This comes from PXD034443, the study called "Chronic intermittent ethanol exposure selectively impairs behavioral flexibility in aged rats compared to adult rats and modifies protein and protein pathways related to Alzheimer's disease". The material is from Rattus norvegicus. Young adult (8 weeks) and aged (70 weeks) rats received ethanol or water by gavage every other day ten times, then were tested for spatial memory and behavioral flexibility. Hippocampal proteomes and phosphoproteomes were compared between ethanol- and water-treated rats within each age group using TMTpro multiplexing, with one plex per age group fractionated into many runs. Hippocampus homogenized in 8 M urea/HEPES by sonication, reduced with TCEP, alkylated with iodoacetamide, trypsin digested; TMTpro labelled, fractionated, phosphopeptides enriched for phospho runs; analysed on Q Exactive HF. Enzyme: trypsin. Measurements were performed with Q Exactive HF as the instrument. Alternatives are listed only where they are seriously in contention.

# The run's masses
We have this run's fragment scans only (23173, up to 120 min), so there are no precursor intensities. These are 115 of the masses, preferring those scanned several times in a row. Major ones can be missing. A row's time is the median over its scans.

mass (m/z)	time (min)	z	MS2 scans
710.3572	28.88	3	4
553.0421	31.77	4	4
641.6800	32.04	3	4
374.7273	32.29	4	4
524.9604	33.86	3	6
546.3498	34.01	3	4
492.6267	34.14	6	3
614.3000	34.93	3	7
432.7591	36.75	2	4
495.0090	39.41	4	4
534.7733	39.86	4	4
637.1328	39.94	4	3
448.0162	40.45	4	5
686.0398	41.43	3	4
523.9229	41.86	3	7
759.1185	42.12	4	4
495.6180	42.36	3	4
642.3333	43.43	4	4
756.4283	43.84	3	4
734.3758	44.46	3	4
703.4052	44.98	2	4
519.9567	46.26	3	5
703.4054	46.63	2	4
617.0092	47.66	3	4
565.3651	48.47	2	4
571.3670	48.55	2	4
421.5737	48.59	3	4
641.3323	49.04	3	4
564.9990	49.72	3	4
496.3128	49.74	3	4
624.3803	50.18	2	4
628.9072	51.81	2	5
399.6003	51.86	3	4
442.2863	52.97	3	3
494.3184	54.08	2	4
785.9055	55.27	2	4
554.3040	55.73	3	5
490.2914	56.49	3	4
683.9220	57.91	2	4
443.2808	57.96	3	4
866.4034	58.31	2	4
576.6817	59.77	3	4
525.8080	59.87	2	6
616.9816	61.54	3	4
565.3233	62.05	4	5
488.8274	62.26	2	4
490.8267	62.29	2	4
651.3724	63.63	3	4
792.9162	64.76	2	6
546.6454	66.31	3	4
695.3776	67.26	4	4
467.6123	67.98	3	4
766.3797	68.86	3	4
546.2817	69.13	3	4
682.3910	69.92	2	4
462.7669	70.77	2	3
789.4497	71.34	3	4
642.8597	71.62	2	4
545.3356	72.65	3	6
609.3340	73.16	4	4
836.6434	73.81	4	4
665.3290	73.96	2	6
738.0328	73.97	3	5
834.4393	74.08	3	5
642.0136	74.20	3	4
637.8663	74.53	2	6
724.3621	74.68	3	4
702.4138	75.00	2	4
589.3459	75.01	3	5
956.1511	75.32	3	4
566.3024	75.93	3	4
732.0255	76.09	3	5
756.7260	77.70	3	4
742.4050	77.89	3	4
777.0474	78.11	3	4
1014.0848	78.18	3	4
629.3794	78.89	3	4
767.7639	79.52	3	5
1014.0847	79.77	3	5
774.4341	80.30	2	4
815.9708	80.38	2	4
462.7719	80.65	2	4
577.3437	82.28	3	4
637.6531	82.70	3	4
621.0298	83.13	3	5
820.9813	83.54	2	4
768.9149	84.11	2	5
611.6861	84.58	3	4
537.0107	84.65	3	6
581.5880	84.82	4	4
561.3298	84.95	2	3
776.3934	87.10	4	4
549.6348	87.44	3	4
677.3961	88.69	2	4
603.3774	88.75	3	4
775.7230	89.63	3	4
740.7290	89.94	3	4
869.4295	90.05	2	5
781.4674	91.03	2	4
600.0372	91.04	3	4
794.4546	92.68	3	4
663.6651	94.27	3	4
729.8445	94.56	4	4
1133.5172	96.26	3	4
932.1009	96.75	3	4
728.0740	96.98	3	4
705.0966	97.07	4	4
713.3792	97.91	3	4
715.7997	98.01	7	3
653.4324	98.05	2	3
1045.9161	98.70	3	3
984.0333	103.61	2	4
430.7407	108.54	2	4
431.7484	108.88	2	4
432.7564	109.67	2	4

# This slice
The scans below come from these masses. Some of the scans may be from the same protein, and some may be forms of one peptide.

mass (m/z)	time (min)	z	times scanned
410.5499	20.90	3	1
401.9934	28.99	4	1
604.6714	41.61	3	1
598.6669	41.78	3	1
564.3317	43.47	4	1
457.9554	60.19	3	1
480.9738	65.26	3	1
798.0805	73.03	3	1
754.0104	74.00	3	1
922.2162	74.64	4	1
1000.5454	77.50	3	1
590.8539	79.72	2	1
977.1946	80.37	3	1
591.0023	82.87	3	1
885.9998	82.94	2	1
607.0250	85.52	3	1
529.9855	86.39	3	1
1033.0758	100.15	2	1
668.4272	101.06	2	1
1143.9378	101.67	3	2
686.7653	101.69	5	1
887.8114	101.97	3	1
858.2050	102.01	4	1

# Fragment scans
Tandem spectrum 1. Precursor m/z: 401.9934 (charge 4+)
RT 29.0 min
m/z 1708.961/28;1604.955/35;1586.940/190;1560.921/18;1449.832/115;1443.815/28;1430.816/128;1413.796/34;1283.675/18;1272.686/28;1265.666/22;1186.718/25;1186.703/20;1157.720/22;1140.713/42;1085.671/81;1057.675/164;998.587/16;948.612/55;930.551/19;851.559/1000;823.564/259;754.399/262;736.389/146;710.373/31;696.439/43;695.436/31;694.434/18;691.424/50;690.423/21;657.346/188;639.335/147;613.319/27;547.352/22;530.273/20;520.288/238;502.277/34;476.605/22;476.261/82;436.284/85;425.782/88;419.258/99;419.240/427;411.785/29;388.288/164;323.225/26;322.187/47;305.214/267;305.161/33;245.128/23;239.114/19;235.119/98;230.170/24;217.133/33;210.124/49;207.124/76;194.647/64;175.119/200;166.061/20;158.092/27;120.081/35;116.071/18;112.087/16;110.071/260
Marked peaks: y1 +R 175.119; y2 +F 322.187; y3 +P 419.240; y3++ 210.124; y4 +T 520.288; y5 +H 657.346; y6 +P 754.399; y7 +K(+304.21) 1186.703; b1 +(+304.21)-N 419.258; b2 +K(+304.21) 851.559; b3 +P 948.612; b4 +H 1085.671; b5 +T 1186.718; y1-NH3 158.092; y2-NH3 305.161; y4-H2O 502.277; y5-H2O 639.335; y6-H2O 736.389; a2 823.564; a4 1057.675; prec 1604.955; int. PH-CO 207.124; int. PF-CO 217.133; int. PH 235.119; int. HT 239.114; int. PF 245.128; imm H 110.071; imm R-NH3 112.087; imm F 120.081; intact tag 305.214
Candidates: {"(+304.21)-NK(+304.21)PHTPFR": "99%"}
Source protein: Kinesin-like protein KIF2A (Kif2a, Q9WV63)

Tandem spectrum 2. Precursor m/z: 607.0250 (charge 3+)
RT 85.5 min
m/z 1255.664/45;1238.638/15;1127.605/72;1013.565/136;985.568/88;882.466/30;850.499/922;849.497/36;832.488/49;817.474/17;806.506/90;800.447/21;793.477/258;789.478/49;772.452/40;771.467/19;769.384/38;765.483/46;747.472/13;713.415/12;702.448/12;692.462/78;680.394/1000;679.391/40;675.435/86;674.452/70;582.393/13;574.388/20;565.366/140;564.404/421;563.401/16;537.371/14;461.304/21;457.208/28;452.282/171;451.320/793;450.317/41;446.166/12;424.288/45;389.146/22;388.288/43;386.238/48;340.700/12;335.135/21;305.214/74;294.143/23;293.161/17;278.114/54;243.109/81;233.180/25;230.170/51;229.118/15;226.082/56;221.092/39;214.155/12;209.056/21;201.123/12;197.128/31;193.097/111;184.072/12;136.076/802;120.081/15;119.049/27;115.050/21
Marked peaks: y1 +K(+304.21) 451.320; y2 +L 564.404; y3 +Q 692.462; y4 +N 806.506; b1 +(+304.21)-F 452.282; b2 +L 565.366; b3 +D 680.394; b4 +I 793.477; b5 +G 850.499; b6 +Y 1013.565; b7 +N 1127.605; b8 +Q 1255.664; y3-H2O 674.452; y3-NH3 675.435; y4-NH3 789.478; b5-H2O 832.488; b8-NH3 1238.638; a1 424.288; a2 537.371; a4 765.483; a6 985.568; int. GY-CO 193.097; int. LD-CO 201.123; int. GY 221.092; int. LD 229.118; int. NQ 243.109; int. YN 278.114; int. GYN 335.135; imm F 120.081; imm Y 136.076; intact tag 305.214
Candidates: {"(+304.21)-FLDIGYNQLK(+304.21)": "99%"}
Source protein: Leucine-rich repeat transmembrane neuronal protein 1 (Lrrtm1, D4A6D8)

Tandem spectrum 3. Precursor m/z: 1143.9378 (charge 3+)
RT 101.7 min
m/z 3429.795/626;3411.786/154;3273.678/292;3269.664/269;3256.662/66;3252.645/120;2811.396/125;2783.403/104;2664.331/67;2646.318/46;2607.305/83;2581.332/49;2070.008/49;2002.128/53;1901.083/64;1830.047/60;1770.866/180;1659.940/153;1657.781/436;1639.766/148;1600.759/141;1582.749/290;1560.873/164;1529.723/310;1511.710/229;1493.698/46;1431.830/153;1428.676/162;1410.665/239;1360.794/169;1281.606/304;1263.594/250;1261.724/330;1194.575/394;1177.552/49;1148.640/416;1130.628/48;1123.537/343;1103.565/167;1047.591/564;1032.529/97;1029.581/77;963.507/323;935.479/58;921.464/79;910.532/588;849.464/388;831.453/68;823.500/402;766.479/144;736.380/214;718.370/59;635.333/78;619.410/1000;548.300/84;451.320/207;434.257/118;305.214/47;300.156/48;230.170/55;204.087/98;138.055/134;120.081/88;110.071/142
Marked peaks: y1 +K(+304.21) 451.320; y3 +PA 619.410; y4 +F 766.479; y5 +G 823.500; y6 +S 910.532; y7 +H 1047.591; y8 +T 1148.640; y9 +L 1261.724; y10 +V 1360.794; y11 +A 1431.830; y12 +E 1560.873; y13 +V 1659.940; y15 +GI 1830.047; y16 +A 1901.083; y17 +T 2002.128; y22 2581.332; b1 +(+304.21)-E 434.257; b2 +N 548.300; b3 +S 635.333; b4 +T 736.380; b5 +L 849.464; b6 +N 963.507; b7 +C(+57.02) 1123.537; b8 +A 1194.575; b9 +S 1281.606; b10 +F 1428.676; b11 +T 1529.723; b12 +A 1600.759; b13 +G 1657.781; b14 +I 1770.866; b17 +VEA 2070.008; b22 2607.305; b23 +G 2664.331; b24 +F 2811.396; y7-H2O 1029.581; y8-H2O 1130.628; b4-H2O 718.370; b5-H2O 831.453; b8-NH3 1177.552; b9-H2O 1263.594; b10-H2O 1410.665; b11-H2O 1511.710; b12-H2O 1582.749; b13-H2O 1639.766; b23-H2O 2646.318; a24 2783.403; prec 3429.795; int. VEA 300.156; imm H 110.071; imm F 120.081; intact tag 305.214
Candidates: {"(+304.21)-ENSTLNC(+57.02)ASFTAGIVEAVLTHSGFPAK(+304.21)": "99%"}
Source protein: Trafficking protein particle complex subunit 5 (Trappc5, B0BNE3)

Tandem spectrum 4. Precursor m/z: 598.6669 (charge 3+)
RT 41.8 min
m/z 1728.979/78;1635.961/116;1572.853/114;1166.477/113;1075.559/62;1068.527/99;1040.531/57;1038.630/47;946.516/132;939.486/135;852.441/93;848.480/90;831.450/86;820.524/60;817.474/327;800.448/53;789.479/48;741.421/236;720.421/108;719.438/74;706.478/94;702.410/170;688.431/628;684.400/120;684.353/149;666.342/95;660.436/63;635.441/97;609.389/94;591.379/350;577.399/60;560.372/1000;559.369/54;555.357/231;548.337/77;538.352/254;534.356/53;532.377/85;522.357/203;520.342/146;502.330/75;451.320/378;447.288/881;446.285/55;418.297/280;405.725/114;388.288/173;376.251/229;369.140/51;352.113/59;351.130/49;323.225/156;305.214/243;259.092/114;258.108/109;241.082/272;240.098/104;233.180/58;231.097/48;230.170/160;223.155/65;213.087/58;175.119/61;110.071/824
Marked peaks: no assignments
Candidates: no reliable match

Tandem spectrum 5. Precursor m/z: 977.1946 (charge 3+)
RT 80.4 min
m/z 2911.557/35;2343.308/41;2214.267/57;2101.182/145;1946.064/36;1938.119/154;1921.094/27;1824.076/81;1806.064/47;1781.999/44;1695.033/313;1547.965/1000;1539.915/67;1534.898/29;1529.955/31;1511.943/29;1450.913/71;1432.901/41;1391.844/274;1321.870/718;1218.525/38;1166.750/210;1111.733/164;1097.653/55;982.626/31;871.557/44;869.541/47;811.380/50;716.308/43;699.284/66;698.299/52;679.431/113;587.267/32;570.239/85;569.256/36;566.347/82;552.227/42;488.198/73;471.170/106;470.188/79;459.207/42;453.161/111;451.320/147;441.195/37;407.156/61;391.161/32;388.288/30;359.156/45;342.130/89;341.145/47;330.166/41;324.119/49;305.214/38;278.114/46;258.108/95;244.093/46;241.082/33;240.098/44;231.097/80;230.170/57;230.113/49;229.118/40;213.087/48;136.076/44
Marked peaks: y1 +K(+304.21) 451.320; y2 +D 566.347; y3 +L 679.431; y4 +K(+304.21) 1111.733; y6 +PI 1321.870; y7 +E 1450.913; y8 +P 1547.965; y9 +F 1695.033; y10 +E 1824.076; y11 +N 1938.119; y12 +Y 2101.182; y13 +L 2214.267; y14 +E 2343.308; b2 +QE 258.108; b3 +T 359.156; b4 +E 488.198; b5 +V 587.267; b6 +E 716.308; y7-H2O 1432.901; y8-H2O 1529.955; y10-H2O 1806.064; y11-NH3 1921.094; b2-H2O 240.098; b2-NH3 241.082; b3-H2O 341.145; b3-NH3 342.130; b4-H2O 470.188; b4-NH3 471.170; b5-H2O 569.256; b5-NH3 570.239; b6-H2O 698.299; b6-NH3 699.284; b7-H2O 811.380; b10-NH3 1218.525; a2 230.113; int. ET-H2O 213.087; int. EV 229.118; int. ET 231.097; int. NE 244.093; int. YN 278.114; int. TEV 330.166; int. NEF 391.161; int. YNE 407.156; int. ETEV 459.207; int. PEPIK(+304.21) 869.541; int. PIK(+304.21)LD 871.557; int. PEPIK(+304.21)L 982.626; imm Y 136.076; intact tag 305.214
Candidates: {"QETEVELYNEFPEPIK(+304.21)LDK(+304.21)": "99%"}
Source protein: Ras-related protein Rab-7a (Rab7a, P09527)

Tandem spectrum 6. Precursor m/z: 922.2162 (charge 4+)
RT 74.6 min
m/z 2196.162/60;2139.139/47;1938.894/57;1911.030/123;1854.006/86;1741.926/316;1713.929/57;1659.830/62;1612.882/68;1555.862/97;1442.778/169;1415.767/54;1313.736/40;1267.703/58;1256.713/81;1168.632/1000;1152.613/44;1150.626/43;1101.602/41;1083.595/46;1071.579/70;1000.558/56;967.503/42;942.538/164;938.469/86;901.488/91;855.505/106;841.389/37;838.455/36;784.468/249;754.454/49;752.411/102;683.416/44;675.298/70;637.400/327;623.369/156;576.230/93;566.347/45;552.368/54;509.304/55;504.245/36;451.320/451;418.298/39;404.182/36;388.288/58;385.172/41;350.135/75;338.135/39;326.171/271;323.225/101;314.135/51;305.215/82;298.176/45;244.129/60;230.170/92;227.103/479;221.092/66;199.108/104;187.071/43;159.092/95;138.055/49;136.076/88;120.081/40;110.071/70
Marked peaks: y1 +K(+304.21) 451.320; y2 +T 552.368; y5 +NGD 838.455; y6 +E 967.503; b1 +(+304.21)-I 418.298; b3 +HQ 683.416; b4 +A 754.454; b5 +M(+15.99) 901.488; b6 +V 1000.558; b7 +T 1101.602; b10 +SLN 1415.767; b12 +ED 1659.830; b7-H2O 1083.595; imm H 110.071; imm W 159.092; intact tag 305.215
Candidates: {"(+304.21)-IHQAM(+15.99)VTSLNEDNESVTVEWIENGDTK(+304.21) with an M+2 precursor": "90%"}
Source protein: Kinesin-like protein KIF2A (Kif2a, Q9WV63)

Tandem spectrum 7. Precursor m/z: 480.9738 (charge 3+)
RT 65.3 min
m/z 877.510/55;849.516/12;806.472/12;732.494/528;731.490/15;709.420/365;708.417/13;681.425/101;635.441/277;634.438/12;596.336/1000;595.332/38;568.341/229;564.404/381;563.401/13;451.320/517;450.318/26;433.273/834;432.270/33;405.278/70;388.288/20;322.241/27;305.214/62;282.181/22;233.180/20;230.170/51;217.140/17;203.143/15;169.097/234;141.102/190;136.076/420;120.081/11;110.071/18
Marked peaks: y1 +K(+304.21) 451.320; y2 +I 564.404; y3 +A 635.441; y4 +P 732.494; b1 +(+304.21)-Q 433.273; b2 +Y 596.336; b3 +L 709.420; b4 +P 806.472; b5 +A 877.510; a1 405.278; a2 568.341; a3 681.425; a5 849.516; int. PA-CO 141.102; int. PA 169.097; int. LPA 282.181; imm Y 136.076; intact tag 305.214
Candidates: {"(+304.21)-QYLPAIK(+304.21)": "99%"}
Source protein: Fibrinogen alpha chain (Fga, P06399)

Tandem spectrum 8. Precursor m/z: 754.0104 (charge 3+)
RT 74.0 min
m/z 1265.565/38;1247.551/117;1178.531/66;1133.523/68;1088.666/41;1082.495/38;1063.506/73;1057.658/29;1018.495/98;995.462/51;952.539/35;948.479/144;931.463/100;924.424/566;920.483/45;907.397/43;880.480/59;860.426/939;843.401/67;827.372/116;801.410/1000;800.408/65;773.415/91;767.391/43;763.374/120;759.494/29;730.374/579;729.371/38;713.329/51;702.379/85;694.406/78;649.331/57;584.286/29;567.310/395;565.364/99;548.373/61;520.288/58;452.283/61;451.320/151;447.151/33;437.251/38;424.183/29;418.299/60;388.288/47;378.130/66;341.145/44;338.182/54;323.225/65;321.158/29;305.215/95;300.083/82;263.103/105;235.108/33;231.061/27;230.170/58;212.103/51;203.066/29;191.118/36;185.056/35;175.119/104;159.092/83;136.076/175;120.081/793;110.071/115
Marked peaks: y1 +R 175.119; y2 +Y 338.182; y3 +V 437.251; y4 +M(+15.99) 584.286; y5 +E 713.329; y6 +N 827.372; y7 +P 924.424; y8 +A 995.462; y9 +S 1082.495; b1 +(+304.21)-F 452.283; b2 +D 567.310; b3 +Y 730.374; b4 +A 801.410; b5 +F 948.479; b6 +D 1063.506; b7 +D 1178.531; b8 +S 1265.565; y2-NH3 321.158; y4-CH4SO 520.288; y5-CH4SO 649.331; y6-CH4SO 763.374; y7-CH4SO 860.426; y7-NH3 907.397; y8-CH4SO 931.463; y9-CH4SO 1018.495; y10-CH4SO 1133.523; b8-H2O 1247.551; a3 702.379; a4 773.415; a5 920.483; int. DS-H2O 185.056; int. DS 203.066; int. PN 212.103; int. DD 231.061; int. YA 235.108; int. FD 263.103; int. PNE 341.145; int. FDD 378.130; imm F 120.081; imm Y 136.076; intact tag 305.215
Candidates: {"(+304.21)-FDYAFDDSAPNEM(+15.99)VYR": "99%"}
Source protein: Kinesin-like protein KIF2A (Kif2a, Q9WV63)

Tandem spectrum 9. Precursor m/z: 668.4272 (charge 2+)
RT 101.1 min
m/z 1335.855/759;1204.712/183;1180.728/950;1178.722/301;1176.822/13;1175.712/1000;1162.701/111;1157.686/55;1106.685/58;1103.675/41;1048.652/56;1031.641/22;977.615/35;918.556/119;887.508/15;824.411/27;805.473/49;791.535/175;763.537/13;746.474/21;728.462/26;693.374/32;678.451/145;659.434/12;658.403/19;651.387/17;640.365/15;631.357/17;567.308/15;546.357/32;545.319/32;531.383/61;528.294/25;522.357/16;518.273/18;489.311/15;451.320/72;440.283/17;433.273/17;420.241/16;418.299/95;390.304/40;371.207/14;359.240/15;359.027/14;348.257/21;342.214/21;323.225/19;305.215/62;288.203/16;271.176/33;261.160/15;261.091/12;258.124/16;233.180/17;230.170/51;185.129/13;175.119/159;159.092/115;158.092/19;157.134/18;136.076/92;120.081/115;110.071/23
Marked peaks: y1 +R 175.119; y2 +I 288.203; y3 +A 359.240; y4 +W 545.319; y5 +I 658.403; y6 +F 805.473; y7 +L 918.556; b1 +(+304.21)-I 418.299; b2 +L 531.383; b3 +F 678.451; b4 +I 791.535; b5 +W 977.615; b6 +A 1048.652; y1-NH3 158.092; y2-NH3 271.176; y3-NH3 342.214; y4-NH3 528.294; a1 390.304; a4 763.537; prec 1335.855; int. IWA 371.207; int. FIWA 518.273; imm F 120.081; imm W 159.092; intact tag 305.215
Candidates: {"(+304.21)-ILFIWAIR": "99%"}
Source protein: TBC domain-containing protein (Tbc1d22b, A6JJV3)

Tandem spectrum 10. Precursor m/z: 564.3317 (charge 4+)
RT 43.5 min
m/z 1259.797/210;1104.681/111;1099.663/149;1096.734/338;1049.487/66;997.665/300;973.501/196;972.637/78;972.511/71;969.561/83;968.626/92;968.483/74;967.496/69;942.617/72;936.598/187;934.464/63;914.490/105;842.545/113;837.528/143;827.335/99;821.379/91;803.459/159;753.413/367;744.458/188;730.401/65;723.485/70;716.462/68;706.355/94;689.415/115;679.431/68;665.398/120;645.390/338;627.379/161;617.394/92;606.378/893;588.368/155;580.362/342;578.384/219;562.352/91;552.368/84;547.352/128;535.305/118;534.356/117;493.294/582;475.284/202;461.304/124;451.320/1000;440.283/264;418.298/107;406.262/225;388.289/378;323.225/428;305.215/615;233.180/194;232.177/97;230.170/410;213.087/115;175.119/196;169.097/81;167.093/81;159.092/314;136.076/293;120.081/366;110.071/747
Marked peaks: y1 +K(+304.21) 451.320; y3 +NK(+304.21) 997.665; y4 +V 1096.734; y5 +Y 1259.797; b1 +(+304.21)-T 406.262; b2 +S 493.294; b3 +L 606.378; b4 +M(+15.99) 753.413; b2-H2O 475.284; b3-H2O 588.368; b4-CH4SO 689.415; b5-CH4SO 803.459; a3 578.384; imm Y 136.076; intact tag 305.215
Candidates: {"(+304.21)-TSLM(+15.99)NQYVNK(+304.21)K(+304.21)": "99%"}
Source protein: Ras-related protein Rab-7a (Rab7a, P09527)

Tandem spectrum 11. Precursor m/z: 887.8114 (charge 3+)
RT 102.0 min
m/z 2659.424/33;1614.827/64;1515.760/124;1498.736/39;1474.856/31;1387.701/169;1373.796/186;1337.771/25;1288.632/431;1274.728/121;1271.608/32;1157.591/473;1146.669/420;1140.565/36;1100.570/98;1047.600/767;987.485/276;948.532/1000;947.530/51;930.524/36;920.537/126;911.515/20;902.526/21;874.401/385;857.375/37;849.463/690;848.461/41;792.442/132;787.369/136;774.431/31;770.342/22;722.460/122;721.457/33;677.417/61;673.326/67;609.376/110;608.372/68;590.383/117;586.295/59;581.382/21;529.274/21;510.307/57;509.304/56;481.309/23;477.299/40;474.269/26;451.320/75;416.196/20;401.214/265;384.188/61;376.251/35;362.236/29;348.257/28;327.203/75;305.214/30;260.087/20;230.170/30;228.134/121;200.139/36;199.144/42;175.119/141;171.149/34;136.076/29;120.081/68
Marked peaks: y1 +R 175.119; y3 +PE 401.214; y4 +Q 529.274; y5 +G 586.295; y6 +S 673.326; y7 +N 787.369; y8 +S 874.401; y9 +L 987.485; y10 +L 1100.570; y11 +G 1157.591; y12 +M 1288.632; y13 +V 1387.701; y14 +Q 1515.760; y15 +V 1614.827; b1 +(+304.21)-A 376.251; b2 +T 477.299; b3 +L 590.383; b4 +S 677.417; b5 +D 792.442; b6 +G 849.463; b7 +V 948.532; b8 +V 1047.600; b9 +V 1146.669; b10 +Q 1274.728; b11 +V 1373.796; y3-NH3 384.188; y7-NH3 770.342; y8-NH3 857.375; y11-NH3 1140.565; y12-NH3 1271.608; y14-NH3 1498.736; b5-H2O 774.431; b7-H2O 930.524; a1 348.257; a7 920.537; int. VV-CO 171.149; int. VV 199.144; int. VQ-CO 200.139; int. VQ 228.134; int. SDG 260.087; int. VVQ 327.203; int. QVMG 416.196; intact tag 305.214
Candidates: {"(+304.21)-ATLSDGVVVQVMGLLSNSGQPER": "99%"}
Source protein: G3BP stress granule assembly factor 2 (G3bp2, A0ABK0L449)

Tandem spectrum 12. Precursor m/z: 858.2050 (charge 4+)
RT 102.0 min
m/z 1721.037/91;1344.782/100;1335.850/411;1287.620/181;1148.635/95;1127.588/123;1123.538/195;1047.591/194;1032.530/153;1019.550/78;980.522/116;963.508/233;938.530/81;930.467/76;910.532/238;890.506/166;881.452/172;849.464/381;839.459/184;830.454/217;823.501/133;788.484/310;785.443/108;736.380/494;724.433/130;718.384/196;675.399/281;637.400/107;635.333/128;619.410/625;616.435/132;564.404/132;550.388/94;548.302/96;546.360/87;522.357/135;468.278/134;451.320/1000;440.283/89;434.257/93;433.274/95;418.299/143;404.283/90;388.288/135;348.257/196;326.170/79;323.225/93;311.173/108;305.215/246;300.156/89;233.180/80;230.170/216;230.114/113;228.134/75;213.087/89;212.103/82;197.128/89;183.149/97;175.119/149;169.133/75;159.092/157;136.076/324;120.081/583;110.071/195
Same neutral mass as scan 3, in a different charge state and at about the same time. The peaks in common include that scan's b6, b7, y1, y3, y5, y6, y7 and y8.
Marked peaks: y1 +K(+304.21) 451.320; y2 +A 522.357; y3 +P 619.410; y5 +GF 823.501; y6 +S 910.532; y7 +H 1047.591; y8 +T 1148.635; b1 +(+304.21)-E 434.257; b2 +N 548.302; b3 +S 635.333; b4 +T 736.380; b5 +L 849.464; b6 +N 963.508; b7 +C(+57.02) 1123.538; int. TAG-H2O 212.103; int. LN 228.134; int. TAG 230.114; int. VEA 300.156; imm H 110.071; imm F 120.081; intact tag 305.215
Candidates: {"(+304.21)-ENSTLNC(+57.02)ASFTAGIVEAVLTHSGFPAK(+304.21)": "99%"}
Source protein: Trafficking protein particle complex subunit 5 (Trappc5, B0BNE3)

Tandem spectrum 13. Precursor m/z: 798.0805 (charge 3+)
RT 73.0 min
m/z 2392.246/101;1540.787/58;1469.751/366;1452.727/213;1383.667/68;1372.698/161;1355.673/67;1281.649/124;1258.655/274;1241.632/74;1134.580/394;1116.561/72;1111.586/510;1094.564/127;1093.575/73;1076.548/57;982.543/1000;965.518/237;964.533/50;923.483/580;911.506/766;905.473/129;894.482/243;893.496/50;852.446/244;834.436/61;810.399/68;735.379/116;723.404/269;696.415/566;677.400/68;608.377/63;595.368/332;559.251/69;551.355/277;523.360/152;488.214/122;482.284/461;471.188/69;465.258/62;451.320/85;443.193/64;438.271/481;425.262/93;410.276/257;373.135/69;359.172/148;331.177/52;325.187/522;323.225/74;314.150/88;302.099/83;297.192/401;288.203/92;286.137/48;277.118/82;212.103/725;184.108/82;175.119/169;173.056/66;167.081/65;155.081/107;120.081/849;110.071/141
Marked peaks: y1 +R 175.119; y2 +I 288.203; y3 +H 425.262; y4 +G 482.284; y5 +I 595.368; y6 +T 696.415; y8 +NT 911.506; y9 +A 982.543; y10 +E 1111.586; y11 +F 1258.655; y12 +N 1372.698; y13 +P 1469.751; y13++ 735.379; y14 +A 1540.787; b2 +PG 155.081; b3 +G 212.103; b4 +L 325.187; b5 +L 438.271; b6 +L 551.355; b7 +G 608.377; b8 +D 723.404; b9 +E 852.446; b10 +A 923.483; b12 +PN 1134.580; b13 +F 1281.649; y4-NH3 465.258; y8-H2O 893.496; y8-NH3 894.482; y9-H2O 964.533; y9-NH3 965.518; y10-H2O 1093.575; y10-NH3 1094.564; y11-NH3 1241.632; y12-NH3 1355.673; y13-NH3 1452.727; b9-H2O 834.436; b10-H2O 905.473; b12-H2O 1116.561; a3 184.108; a4 297.192; a5 410.276; a6 523.360; int. GD 173.056; int. FE 277.118; int. LGD 286.137; int. GDE 302.099; int. PNF 359.172; int. GDEA 373.135; int. PNFE 488.214; int. PNFEA 559.251; imm H 110.071; imm F 120.081
Candidates: {"PGGLLLGDEAPNFEANTTIGHIR": "99%"}
Source protein: Peroxiredoxin-6 (Prdx6, O35244)

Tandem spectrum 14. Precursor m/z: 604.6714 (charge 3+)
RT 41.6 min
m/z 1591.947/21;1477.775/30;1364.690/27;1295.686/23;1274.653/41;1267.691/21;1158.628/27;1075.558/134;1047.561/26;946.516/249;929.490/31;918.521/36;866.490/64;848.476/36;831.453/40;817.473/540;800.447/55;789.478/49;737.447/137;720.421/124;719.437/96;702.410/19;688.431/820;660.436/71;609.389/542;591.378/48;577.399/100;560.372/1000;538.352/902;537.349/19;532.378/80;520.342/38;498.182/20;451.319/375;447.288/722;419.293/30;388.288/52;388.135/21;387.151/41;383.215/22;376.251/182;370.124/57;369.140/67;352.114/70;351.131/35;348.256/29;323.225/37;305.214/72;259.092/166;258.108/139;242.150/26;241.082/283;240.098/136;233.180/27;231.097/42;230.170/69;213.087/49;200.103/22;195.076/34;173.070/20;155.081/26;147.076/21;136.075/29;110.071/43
Marked peaks: y1 +K(+304.21) 451.319; y2 +S 538.352; y3 +A 609.389; y4 +Q 737.447; y5 +E 866.490; b1 +(+304.21)-A 376.251; b2 +A 447.288; b3 +L 560.372; b4 +Q 688.431; b5 +E 817.473; b6 +E 946.516; b7 +E 1075.558; b9 +QA 1274.653; y2-H2O 520.342; y3-H2O 591.378; y4-H2O 719.437; y4-NH3 720.421; y5-H2O 848.476; b5-NH3 800.447; b6-NH3 929.490; a1 348.256; a2 419.293; a3 532.378; a4 660.436; a5 789.478; a6 918.521; a7 1047.561; int. QA 200.103; int. EE-CO 231.097; int. QE-H2O 240.098; int. EE-H2O 241.082; int. LQ 242.150; int. QE 258.108; int. EE 259.092; int. QEE-H2O 369.140; int. EEE-H2O 370.124; int. QEE 387.151; int. EEE 388.135; intact tag 305.214
Candidates: {"(+304.21)-AALQEEEQASK(+304.21)": "99%"}
Source protein: Kinesin-like protein KIF2A (Kif2a, Q9WV63)

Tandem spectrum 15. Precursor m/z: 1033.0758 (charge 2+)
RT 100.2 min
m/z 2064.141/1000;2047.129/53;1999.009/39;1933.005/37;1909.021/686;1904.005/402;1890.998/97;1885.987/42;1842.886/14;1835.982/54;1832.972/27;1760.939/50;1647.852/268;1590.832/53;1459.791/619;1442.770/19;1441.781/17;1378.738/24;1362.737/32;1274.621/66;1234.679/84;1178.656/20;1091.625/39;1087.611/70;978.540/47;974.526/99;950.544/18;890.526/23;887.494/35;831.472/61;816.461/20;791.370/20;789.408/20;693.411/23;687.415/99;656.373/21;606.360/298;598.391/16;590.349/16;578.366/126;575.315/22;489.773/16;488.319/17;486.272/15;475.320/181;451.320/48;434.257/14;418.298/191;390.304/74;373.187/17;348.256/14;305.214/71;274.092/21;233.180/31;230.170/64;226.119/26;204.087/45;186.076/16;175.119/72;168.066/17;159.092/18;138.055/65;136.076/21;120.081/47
Marked peaks: y1 +R 175.119; y4 +SLL 488.319; y6 +AQ 687.415; y7 +E 816.461; y8 +A 887.494; y9 +S 974.526; y10 +L 1087.611; y11 +F 1234.679; y12 +Q 1362.737; y13 +P 1459.791; y14 +M 1590.832; y15 +G 1647.852; b1 +(+304.21)-L 418.298; b2 +G 475.320; b3 +M 606.360; b5 +PQ 831.472; b6 +F 978.540; b7 +L 1091.625; b8 +S 1178.656; b10 +AE 1378.738; y13-H2O 1441.781; y13-NH3 1442.770; a1 390.304; a3 578.366; a6 950.544; int. PQ 226.119; int. PQF 373.187; int. PQFL 486.272; imm F 120.081; intact tag 305.214
Candidates: {"(+304.21)-LGMPQFLSAEAQSLLR": "99%"}
Source protein: Ribosomal protein S6 kinase (Rps6ka2, A0A8I6AWJ2)

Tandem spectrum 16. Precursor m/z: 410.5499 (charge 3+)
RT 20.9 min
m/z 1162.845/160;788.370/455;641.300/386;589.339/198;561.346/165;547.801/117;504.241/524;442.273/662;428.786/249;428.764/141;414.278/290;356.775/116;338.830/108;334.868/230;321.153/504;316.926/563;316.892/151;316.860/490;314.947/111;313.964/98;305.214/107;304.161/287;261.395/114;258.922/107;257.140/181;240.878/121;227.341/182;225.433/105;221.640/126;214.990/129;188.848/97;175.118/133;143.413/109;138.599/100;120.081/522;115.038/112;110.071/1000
Marked peaks: y1 +R 175.118; y2 +E 304.161; y4 +AE 504.241; y5 +H 641.300; y5++ 321.153; y6 +F 788.370; b1 +(+304.21)-H 442.273; b1++ 221.640; b2 +F 589.339; a1 414.278; a2 561.346; imm H 110.071; imm F 120.081; intact tag 305.214
Candidates: {"(+304.21)-HFHAEER": "99%"}
Source protein: Apoptosis-inducing factor 3 (Aifm3, D3ZF03)

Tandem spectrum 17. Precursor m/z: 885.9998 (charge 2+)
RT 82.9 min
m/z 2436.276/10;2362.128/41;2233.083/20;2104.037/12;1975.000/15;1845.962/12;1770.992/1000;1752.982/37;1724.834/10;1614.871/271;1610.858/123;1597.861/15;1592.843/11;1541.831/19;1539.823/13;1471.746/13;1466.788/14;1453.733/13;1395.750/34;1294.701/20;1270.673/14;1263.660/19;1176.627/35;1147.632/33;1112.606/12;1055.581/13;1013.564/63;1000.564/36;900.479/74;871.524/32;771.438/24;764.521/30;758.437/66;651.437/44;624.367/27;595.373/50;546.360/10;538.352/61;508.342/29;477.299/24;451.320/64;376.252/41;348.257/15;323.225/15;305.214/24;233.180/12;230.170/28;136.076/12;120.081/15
Marked peaks: y1 +K(+304.21) 451.320; y2 +G 508.342; y3 +S 595.373; y4 +Y 758.437; y5 +I 871.524; y6 +E 1000.564; y7 +F 1147.632; y8 +F 1294.701; y9 +T 1395.750; b1 +(+304.21)-A 376.252; b2 +T 477.299; b3 +F 624.367; b4 +F 771.438; b5 +E 900.479; b6 +I 1013.564; b7 +Y 1176.627; b8 +S 1263.660; a1 348.257; prec 1770.992; imm F 120.081; imm Y 136.076; intact tag 305.214
Candidates: {"(+304.21)-ATFFEIYSGK(+304.21)": "99%"}
Source protein: Kinesin-like protein KIF2A (Kif2a, Q9WV63)

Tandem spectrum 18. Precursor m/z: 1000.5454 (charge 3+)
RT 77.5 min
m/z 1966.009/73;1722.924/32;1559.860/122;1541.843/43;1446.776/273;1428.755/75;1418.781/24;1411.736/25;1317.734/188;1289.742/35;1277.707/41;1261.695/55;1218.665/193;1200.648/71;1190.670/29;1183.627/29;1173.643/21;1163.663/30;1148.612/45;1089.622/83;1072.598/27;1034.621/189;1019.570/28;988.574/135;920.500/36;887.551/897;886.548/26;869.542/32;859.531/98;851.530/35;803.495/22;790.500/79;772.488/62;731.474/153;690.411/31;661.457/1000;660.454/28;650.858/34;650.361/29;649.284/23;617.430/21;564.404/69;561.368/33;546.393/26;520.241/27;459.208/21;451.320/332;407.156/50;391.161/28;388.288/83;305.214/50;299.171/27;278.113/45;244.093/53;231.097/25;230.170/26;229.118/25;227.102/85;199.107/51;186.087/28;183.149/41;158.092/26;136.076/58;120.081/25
Marked peaks: y1 +K(+304.21) 451.320; y2 +I 564.404; y3 +P 661.457; y4 +E 790.500; y5 +P 887.551; y6 +F 1034.621; y7 +E 1163.663; y8 +N 1277.707; b2 +NA 186.087; b3 +L 299.171; b4 +K(+304.21) 731.474; b5 +Q 859.531; b6 +E 988.574; b7 +T 1089.622; b8 +E 1218.665; b9 +V 1317.734; b10 +E 1446.776; b11 +L 1559.860; b12 +Y 1722.924; b14 +NE 1966.009; y2-H2O 546.393; y4-H2O 772.488; y5-H2O 869.542; b7-NH3 1072.598; b8-H2O 1200.648; b9-H2O++ 650.361; b9-NH3++ 650.858; b10-H2O 1428.755; b11-H2O 1541.843; a2 158.092; a8 1190.670; a9 1289.742; a10 1418.781; int. PE-CO 199.107; int. PE 227.102; int. EV 229.118; int. ET 231.097; int. NE 244.093; int. YN 278.113; int. NEF 391.161; int. YNE 407.156; int. ETEV 459.208; int. ELYN 520.241; int. K(+304.21)Q 561.368; int. ALK(+304.21) 617.430; int. K(+304.21)QE 690.411; int. LK(+304.21)QE 803.495; imm F 120.081; imm Y 136.076; intact tag 305.214
Candidates: {"NALK(+304.21)QETEVELYNEFPEPIK(+304.21)": "99%"}
Source protein: Ras-related protein Rab-7a (Rab7a, P09527)

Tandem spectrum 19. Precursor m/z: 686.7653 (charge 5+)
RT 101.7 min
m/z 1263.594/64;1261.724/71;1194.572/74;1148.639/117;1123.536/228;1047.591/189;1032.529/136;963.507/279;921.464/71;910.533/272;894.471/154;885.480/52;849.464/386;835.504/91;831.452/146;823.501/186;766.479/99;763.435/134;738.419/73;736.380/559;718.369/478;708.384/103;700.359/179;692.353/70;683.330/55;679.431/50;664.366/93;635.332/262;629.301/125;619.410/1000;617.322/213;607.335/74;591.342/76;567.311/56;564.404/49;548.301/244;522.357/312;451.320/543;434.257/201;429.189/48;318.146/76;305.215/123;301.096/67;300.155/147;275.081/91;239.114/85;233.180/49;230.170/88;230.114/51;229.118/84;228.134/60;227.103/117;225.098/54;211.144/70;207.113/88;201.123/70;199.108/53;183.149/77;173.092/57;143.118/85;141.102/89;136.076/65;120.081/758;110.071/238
The same neutral mass as scan 12, in a different charge state and at about the same time. Shared peaks include that scan's b7, y1, y2, y3, y5, y6, y7 and y8.
Marked peaks: y1 +K(+304.21) 451.320; y2 +A 522.357; y3 +P 619.410; y4 +F 766.479; y5 +G 823.501; y6 +S 910.533; y7 +H 1047.591; y8 +T 1148.639; y9 +L 1261.724; b1 +(+304.21)-E 434.257; b2 +N 548.301; b3 +S 635.332; b4 +T 736.380; b5 +L 849.464; b6 +N 963.507; b7 +C(+57.02) 1123.536; b8 +A 1194.572; b3-H2O 617.322; b4-H2O 718.369; b5-H2O 831.452; b9-H2O 1263.594; a3 607.335; a4 708.384; int. TA 173.092; int. VE-CO 201.123; int. HS 225.098; int. LN 228.134; int. VE 229.118; int. TAG 230.114; int. TH 239.114; int. NC(+57.02) 275.081; int. VEA 300.155; int. HSGF 429.189; imm H 110.071; imm F 120.081; intact tag 305.215
Candidates: {"(+304.21)-ENSTLNC(+57.02)ASFTAGIVEAVLTHSGFPAK(+304.21)": "99%"}
Source protein: Trafficking protein particle complex subunit 5 (Trappc5, B0BNE3)

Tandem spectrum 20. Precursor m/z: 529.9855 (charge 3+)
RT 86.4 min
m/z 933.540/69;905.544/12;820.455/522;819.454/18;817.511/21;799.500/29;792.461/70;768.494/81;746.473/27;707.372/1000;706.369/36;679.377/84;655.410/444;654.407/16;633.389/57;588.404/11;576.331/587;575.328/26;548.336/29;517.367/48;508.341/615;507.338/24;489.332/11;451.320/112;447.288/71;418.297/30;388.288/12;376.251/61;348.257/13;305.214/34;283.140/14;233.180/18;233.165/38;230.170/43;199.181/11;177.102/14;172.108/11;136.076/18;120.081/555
Marked peaks: y1 +K(+304.21) 451.320; y2 +G 508.341; y3 +F 655.410; y4 +L 768.494; b1 +(+304.21)-A 376.251; b2 +A 447.288; b3 +E 576.331; b4 +M 707.372; b5 +L 820.455; b6 +L 933.540; a1 348.257; a3 548.336; a4 679.377; a5 792.461; a6 905.544; imm F 120.081; intact tag 305.214
Candidates: {"(+304.21)-AAEMLLFGK(+304.21)": "99%"}
Source protein: Enoyl-CoA delta isomerase 2 (Eci2, Q5XIC0)

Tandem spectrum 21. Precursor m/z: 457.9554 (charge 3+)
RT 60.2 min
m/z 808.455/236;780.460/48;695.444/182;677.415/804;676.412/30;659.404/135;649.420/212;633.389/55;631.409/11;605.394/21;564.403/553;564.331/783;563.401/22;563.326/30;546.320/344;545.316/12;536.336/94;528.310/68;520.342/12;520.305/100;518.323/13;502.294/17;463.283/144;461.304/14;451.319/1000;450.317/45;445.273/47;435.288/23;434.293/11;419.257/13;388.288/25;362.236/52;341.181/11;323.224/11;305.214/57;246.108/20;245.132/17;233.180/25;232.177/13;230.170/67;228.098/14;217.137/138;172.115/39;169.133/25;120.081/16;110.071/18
Marked peaks: y1 +K(+304.21) 451.319; y2 +I 564.403; y3 +M 695.444; b1 +(+304.21)-G 362.236; b2 +T 463.283; b3 +T 564.331; b4 +L 677.415; b5 +M 808.455; y1-NH3 434.293; b2-H2O 445.273; b3-H2O 546.320; b4-H2O 659.404; a2 435.288; a3 536.336; a4 649.420; a5 780.460; int. LM-CO 217.137; int. LM 245.132; intact tag 305.214
Candidates: {"(+304.21)-GTTLMIK(+304.21)": "99%"}
Source protein: Trafficking protein particle complex subunit 5 (Trappc5, B0BNE3)

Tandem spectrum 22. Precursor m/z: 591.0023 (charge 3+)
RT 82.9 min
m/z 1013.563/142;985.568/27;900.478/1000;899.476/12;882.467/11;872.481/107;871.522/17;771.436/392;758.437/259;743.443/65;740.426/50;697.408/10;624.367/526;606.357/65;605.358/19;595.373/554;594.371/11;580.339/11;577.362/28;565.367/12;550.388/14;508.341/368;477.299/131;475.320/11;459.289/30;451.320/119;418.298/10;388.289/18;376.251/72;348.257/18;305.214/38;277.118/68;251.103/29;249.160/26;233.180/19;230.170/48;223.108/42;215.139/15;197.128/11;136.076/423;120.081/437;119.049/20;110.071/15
The same neutral mass as scan 17, in a different charge state and at about the same time. Shared peaks include that scan's b4, b5, b6, y1, y2, y3, y4 and y5.
Marked peaks: y1 +K(+304.21) 451.320; y2 +G 508.341; y3 +S 595.373; y4 +Y 758.437; y5 +I 871.522; b1 +(+304.21)-A 376.251; b2 +T 477.299; b3 +F 624.367; b4 +F 771.436; b5 +E 900.478; b6 +I 1013.563; y3-H2O 577.362; y4-H2O 740.426; b2-H2O 459.289; b3-H2O 606.357; b5-H2O 882.467; a1 348.257; a4 743.443; a5 872.481; a6 985.568; int. YS-CO 223.108; int. YS 251.103; int. FE 277.118; imm F 120.081; imm Y 136.076; intact tag 305.214
Candidates: {"(+304.21)-ATFFEIYSGK(+304.21)": "99%"}
Source protein: Kinesin-like protein KIF2A (Kif2a, Q9WV63)

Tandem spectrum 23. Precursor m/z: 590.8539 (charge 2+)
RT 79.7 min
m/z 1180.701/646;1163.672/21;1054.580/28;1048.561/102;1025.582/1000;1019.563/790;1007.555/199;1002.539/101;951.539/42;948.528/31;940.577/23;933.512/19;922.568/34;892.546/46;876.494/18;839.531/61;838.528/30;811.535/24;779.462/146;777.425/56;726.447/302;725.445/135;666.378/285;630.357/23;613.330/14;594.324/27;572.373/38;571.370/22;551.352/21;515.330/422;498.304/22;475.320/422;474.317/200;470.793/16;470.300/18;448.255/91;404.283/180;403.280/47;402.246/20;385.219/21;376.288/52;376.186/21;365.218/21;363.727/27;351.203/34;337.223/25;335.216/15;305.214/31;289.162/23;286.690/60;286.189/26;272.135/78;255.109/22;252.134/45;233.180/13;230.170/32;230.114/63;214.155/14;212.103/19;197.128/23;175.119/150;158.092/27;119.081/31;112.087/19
Marked peaks: y1 +R 175.119; y2 +N 289.162; y3 +L 402.246; y4 +L 515.330; y5 +D 630.357; y6 +F 777.425; b1 +(+304.21)-V 404.283; b2 +F 551.352; b3 +D 666.378; b4 +L 779.462; b5 +L 892.546; y1-NH3 158.092; y2-NH3 272.135; y3-NH3 385.219; y4-NH3 498.304; y5-NH3 613.330; a1 376.288; prec 1180.701; int. FDL 376.186; imm R-NH3 112.087; intact tag 305.214
Candidates: {"(+304.21)-VFDLLNR": "99%"}
Source protein: Kinesin-like protein KIF2A (Kif2a, Q9WV63)

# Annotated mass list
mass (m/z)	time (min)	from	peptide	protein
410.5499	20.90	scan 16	(+304.21)-HFHAEER	Aifm3
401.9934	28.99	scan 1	(+304.21)-NK(+304.21)PHTPFR	Kif2a
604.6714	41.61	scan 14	(+304.21)-AALQEEEQASK(+304.21)	Kif2a
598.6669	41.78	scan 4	unknown	-
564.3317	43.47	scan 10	(+304.21)-TSLM(+15.99)NQYVNK(+304.21)K(+304.21)	Rab7a
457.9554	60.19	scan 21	(+304.21)-GTTLMIK(+304.21)	Trappc5
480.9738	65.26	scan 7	(+304.21)-QYLPAIK(+304.21)	Fga
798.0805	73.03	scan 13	PGGLLLGDEAPNFEANTTIGHIR	Prdx6
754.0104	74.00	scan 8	(+304.21)-FDYAFDDSAPNEM(+15.99)VYR	Kif2a
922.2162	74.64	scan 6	(+304.21)-IHQAM(+15.99)VTSLNEDNESVTVEWIENGDTK(+304.21) with an M+2 precursor	Kif2a
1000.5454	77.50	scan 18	NALK(+304.21)QETEVELYNEFPEPIK(+304.21)	Rab7a
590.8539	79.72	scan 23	(+304.21)-VFDLLNR	Kif2a
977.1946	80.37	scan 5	QETEVELYNEFPEPIK(+304.21)LDK(+304.21)	Rab7a
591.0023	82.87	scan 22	(+304.21)-ATFFEIYSGK(+304.21)	Kif2a
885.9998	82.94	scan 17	(+304.21)-ATFFEIYSGK(+304.21)	Kif2a
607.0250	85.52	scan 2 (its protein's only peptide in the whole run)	(+304.21)-FLDIGYNQLK(+304.21)	Lrrtm1 (rests on one peptide)
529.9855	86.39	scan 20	(+304.21)-AAEMLLFGK(+304.21)	Eci2
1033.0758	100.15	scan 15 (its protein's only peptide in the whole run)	(+304.21)-LGMPQFLSAEAQSLLR	Rps6ka2 (rests on one peptide)
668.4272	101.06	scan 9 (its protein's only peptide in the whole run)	(+304.21)-ILFIWAIR	Tbc1d22b (rests on one peptide)
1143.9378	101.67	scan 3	(+304.21)-ENSTLNC(+57.02)ASFTAGIVEAVLTHSGFPAK(+304.21)	Trappc5
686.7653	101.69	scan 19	(+304.21)-ENSTLNC(+57.02)ASFTAGIVEAVLTHSGFPAK(+304.21)	Trappc5
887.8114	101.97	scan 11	(+304.21)-ATLSDGVVVQVMGLLSNSGQPER	G3bp2
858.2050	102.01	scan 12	(+304.21)-ENSTLNC(+57.02)ASFTAGIVEAVLTHSGFPAK(+304.21)	Trappc5

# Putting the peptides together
- Scans 1, 6, 8, 14, 17, 22 and 23: 6 peptides of Kinesin-like protein KIF2A (Kif2a, Q9WV63). These scans cover residues 24-50, 275-290, 363-379, 497-504 and 685-695 of its 705 residues.
- Scans 3, 12, 19 and 21: 2 peptides of Trafficking protein particle complex subunit 5 (Trappc5, B0BNE3). These scans cover residues 247-273 and 281-287 of its 302 residues.
- Scans 5, 10 and 18: 3 peptides of Ras-related protein Rab-7a (Rab7a, P09527). These scans cover residues 22-32 and 172-194 of its 207 residues.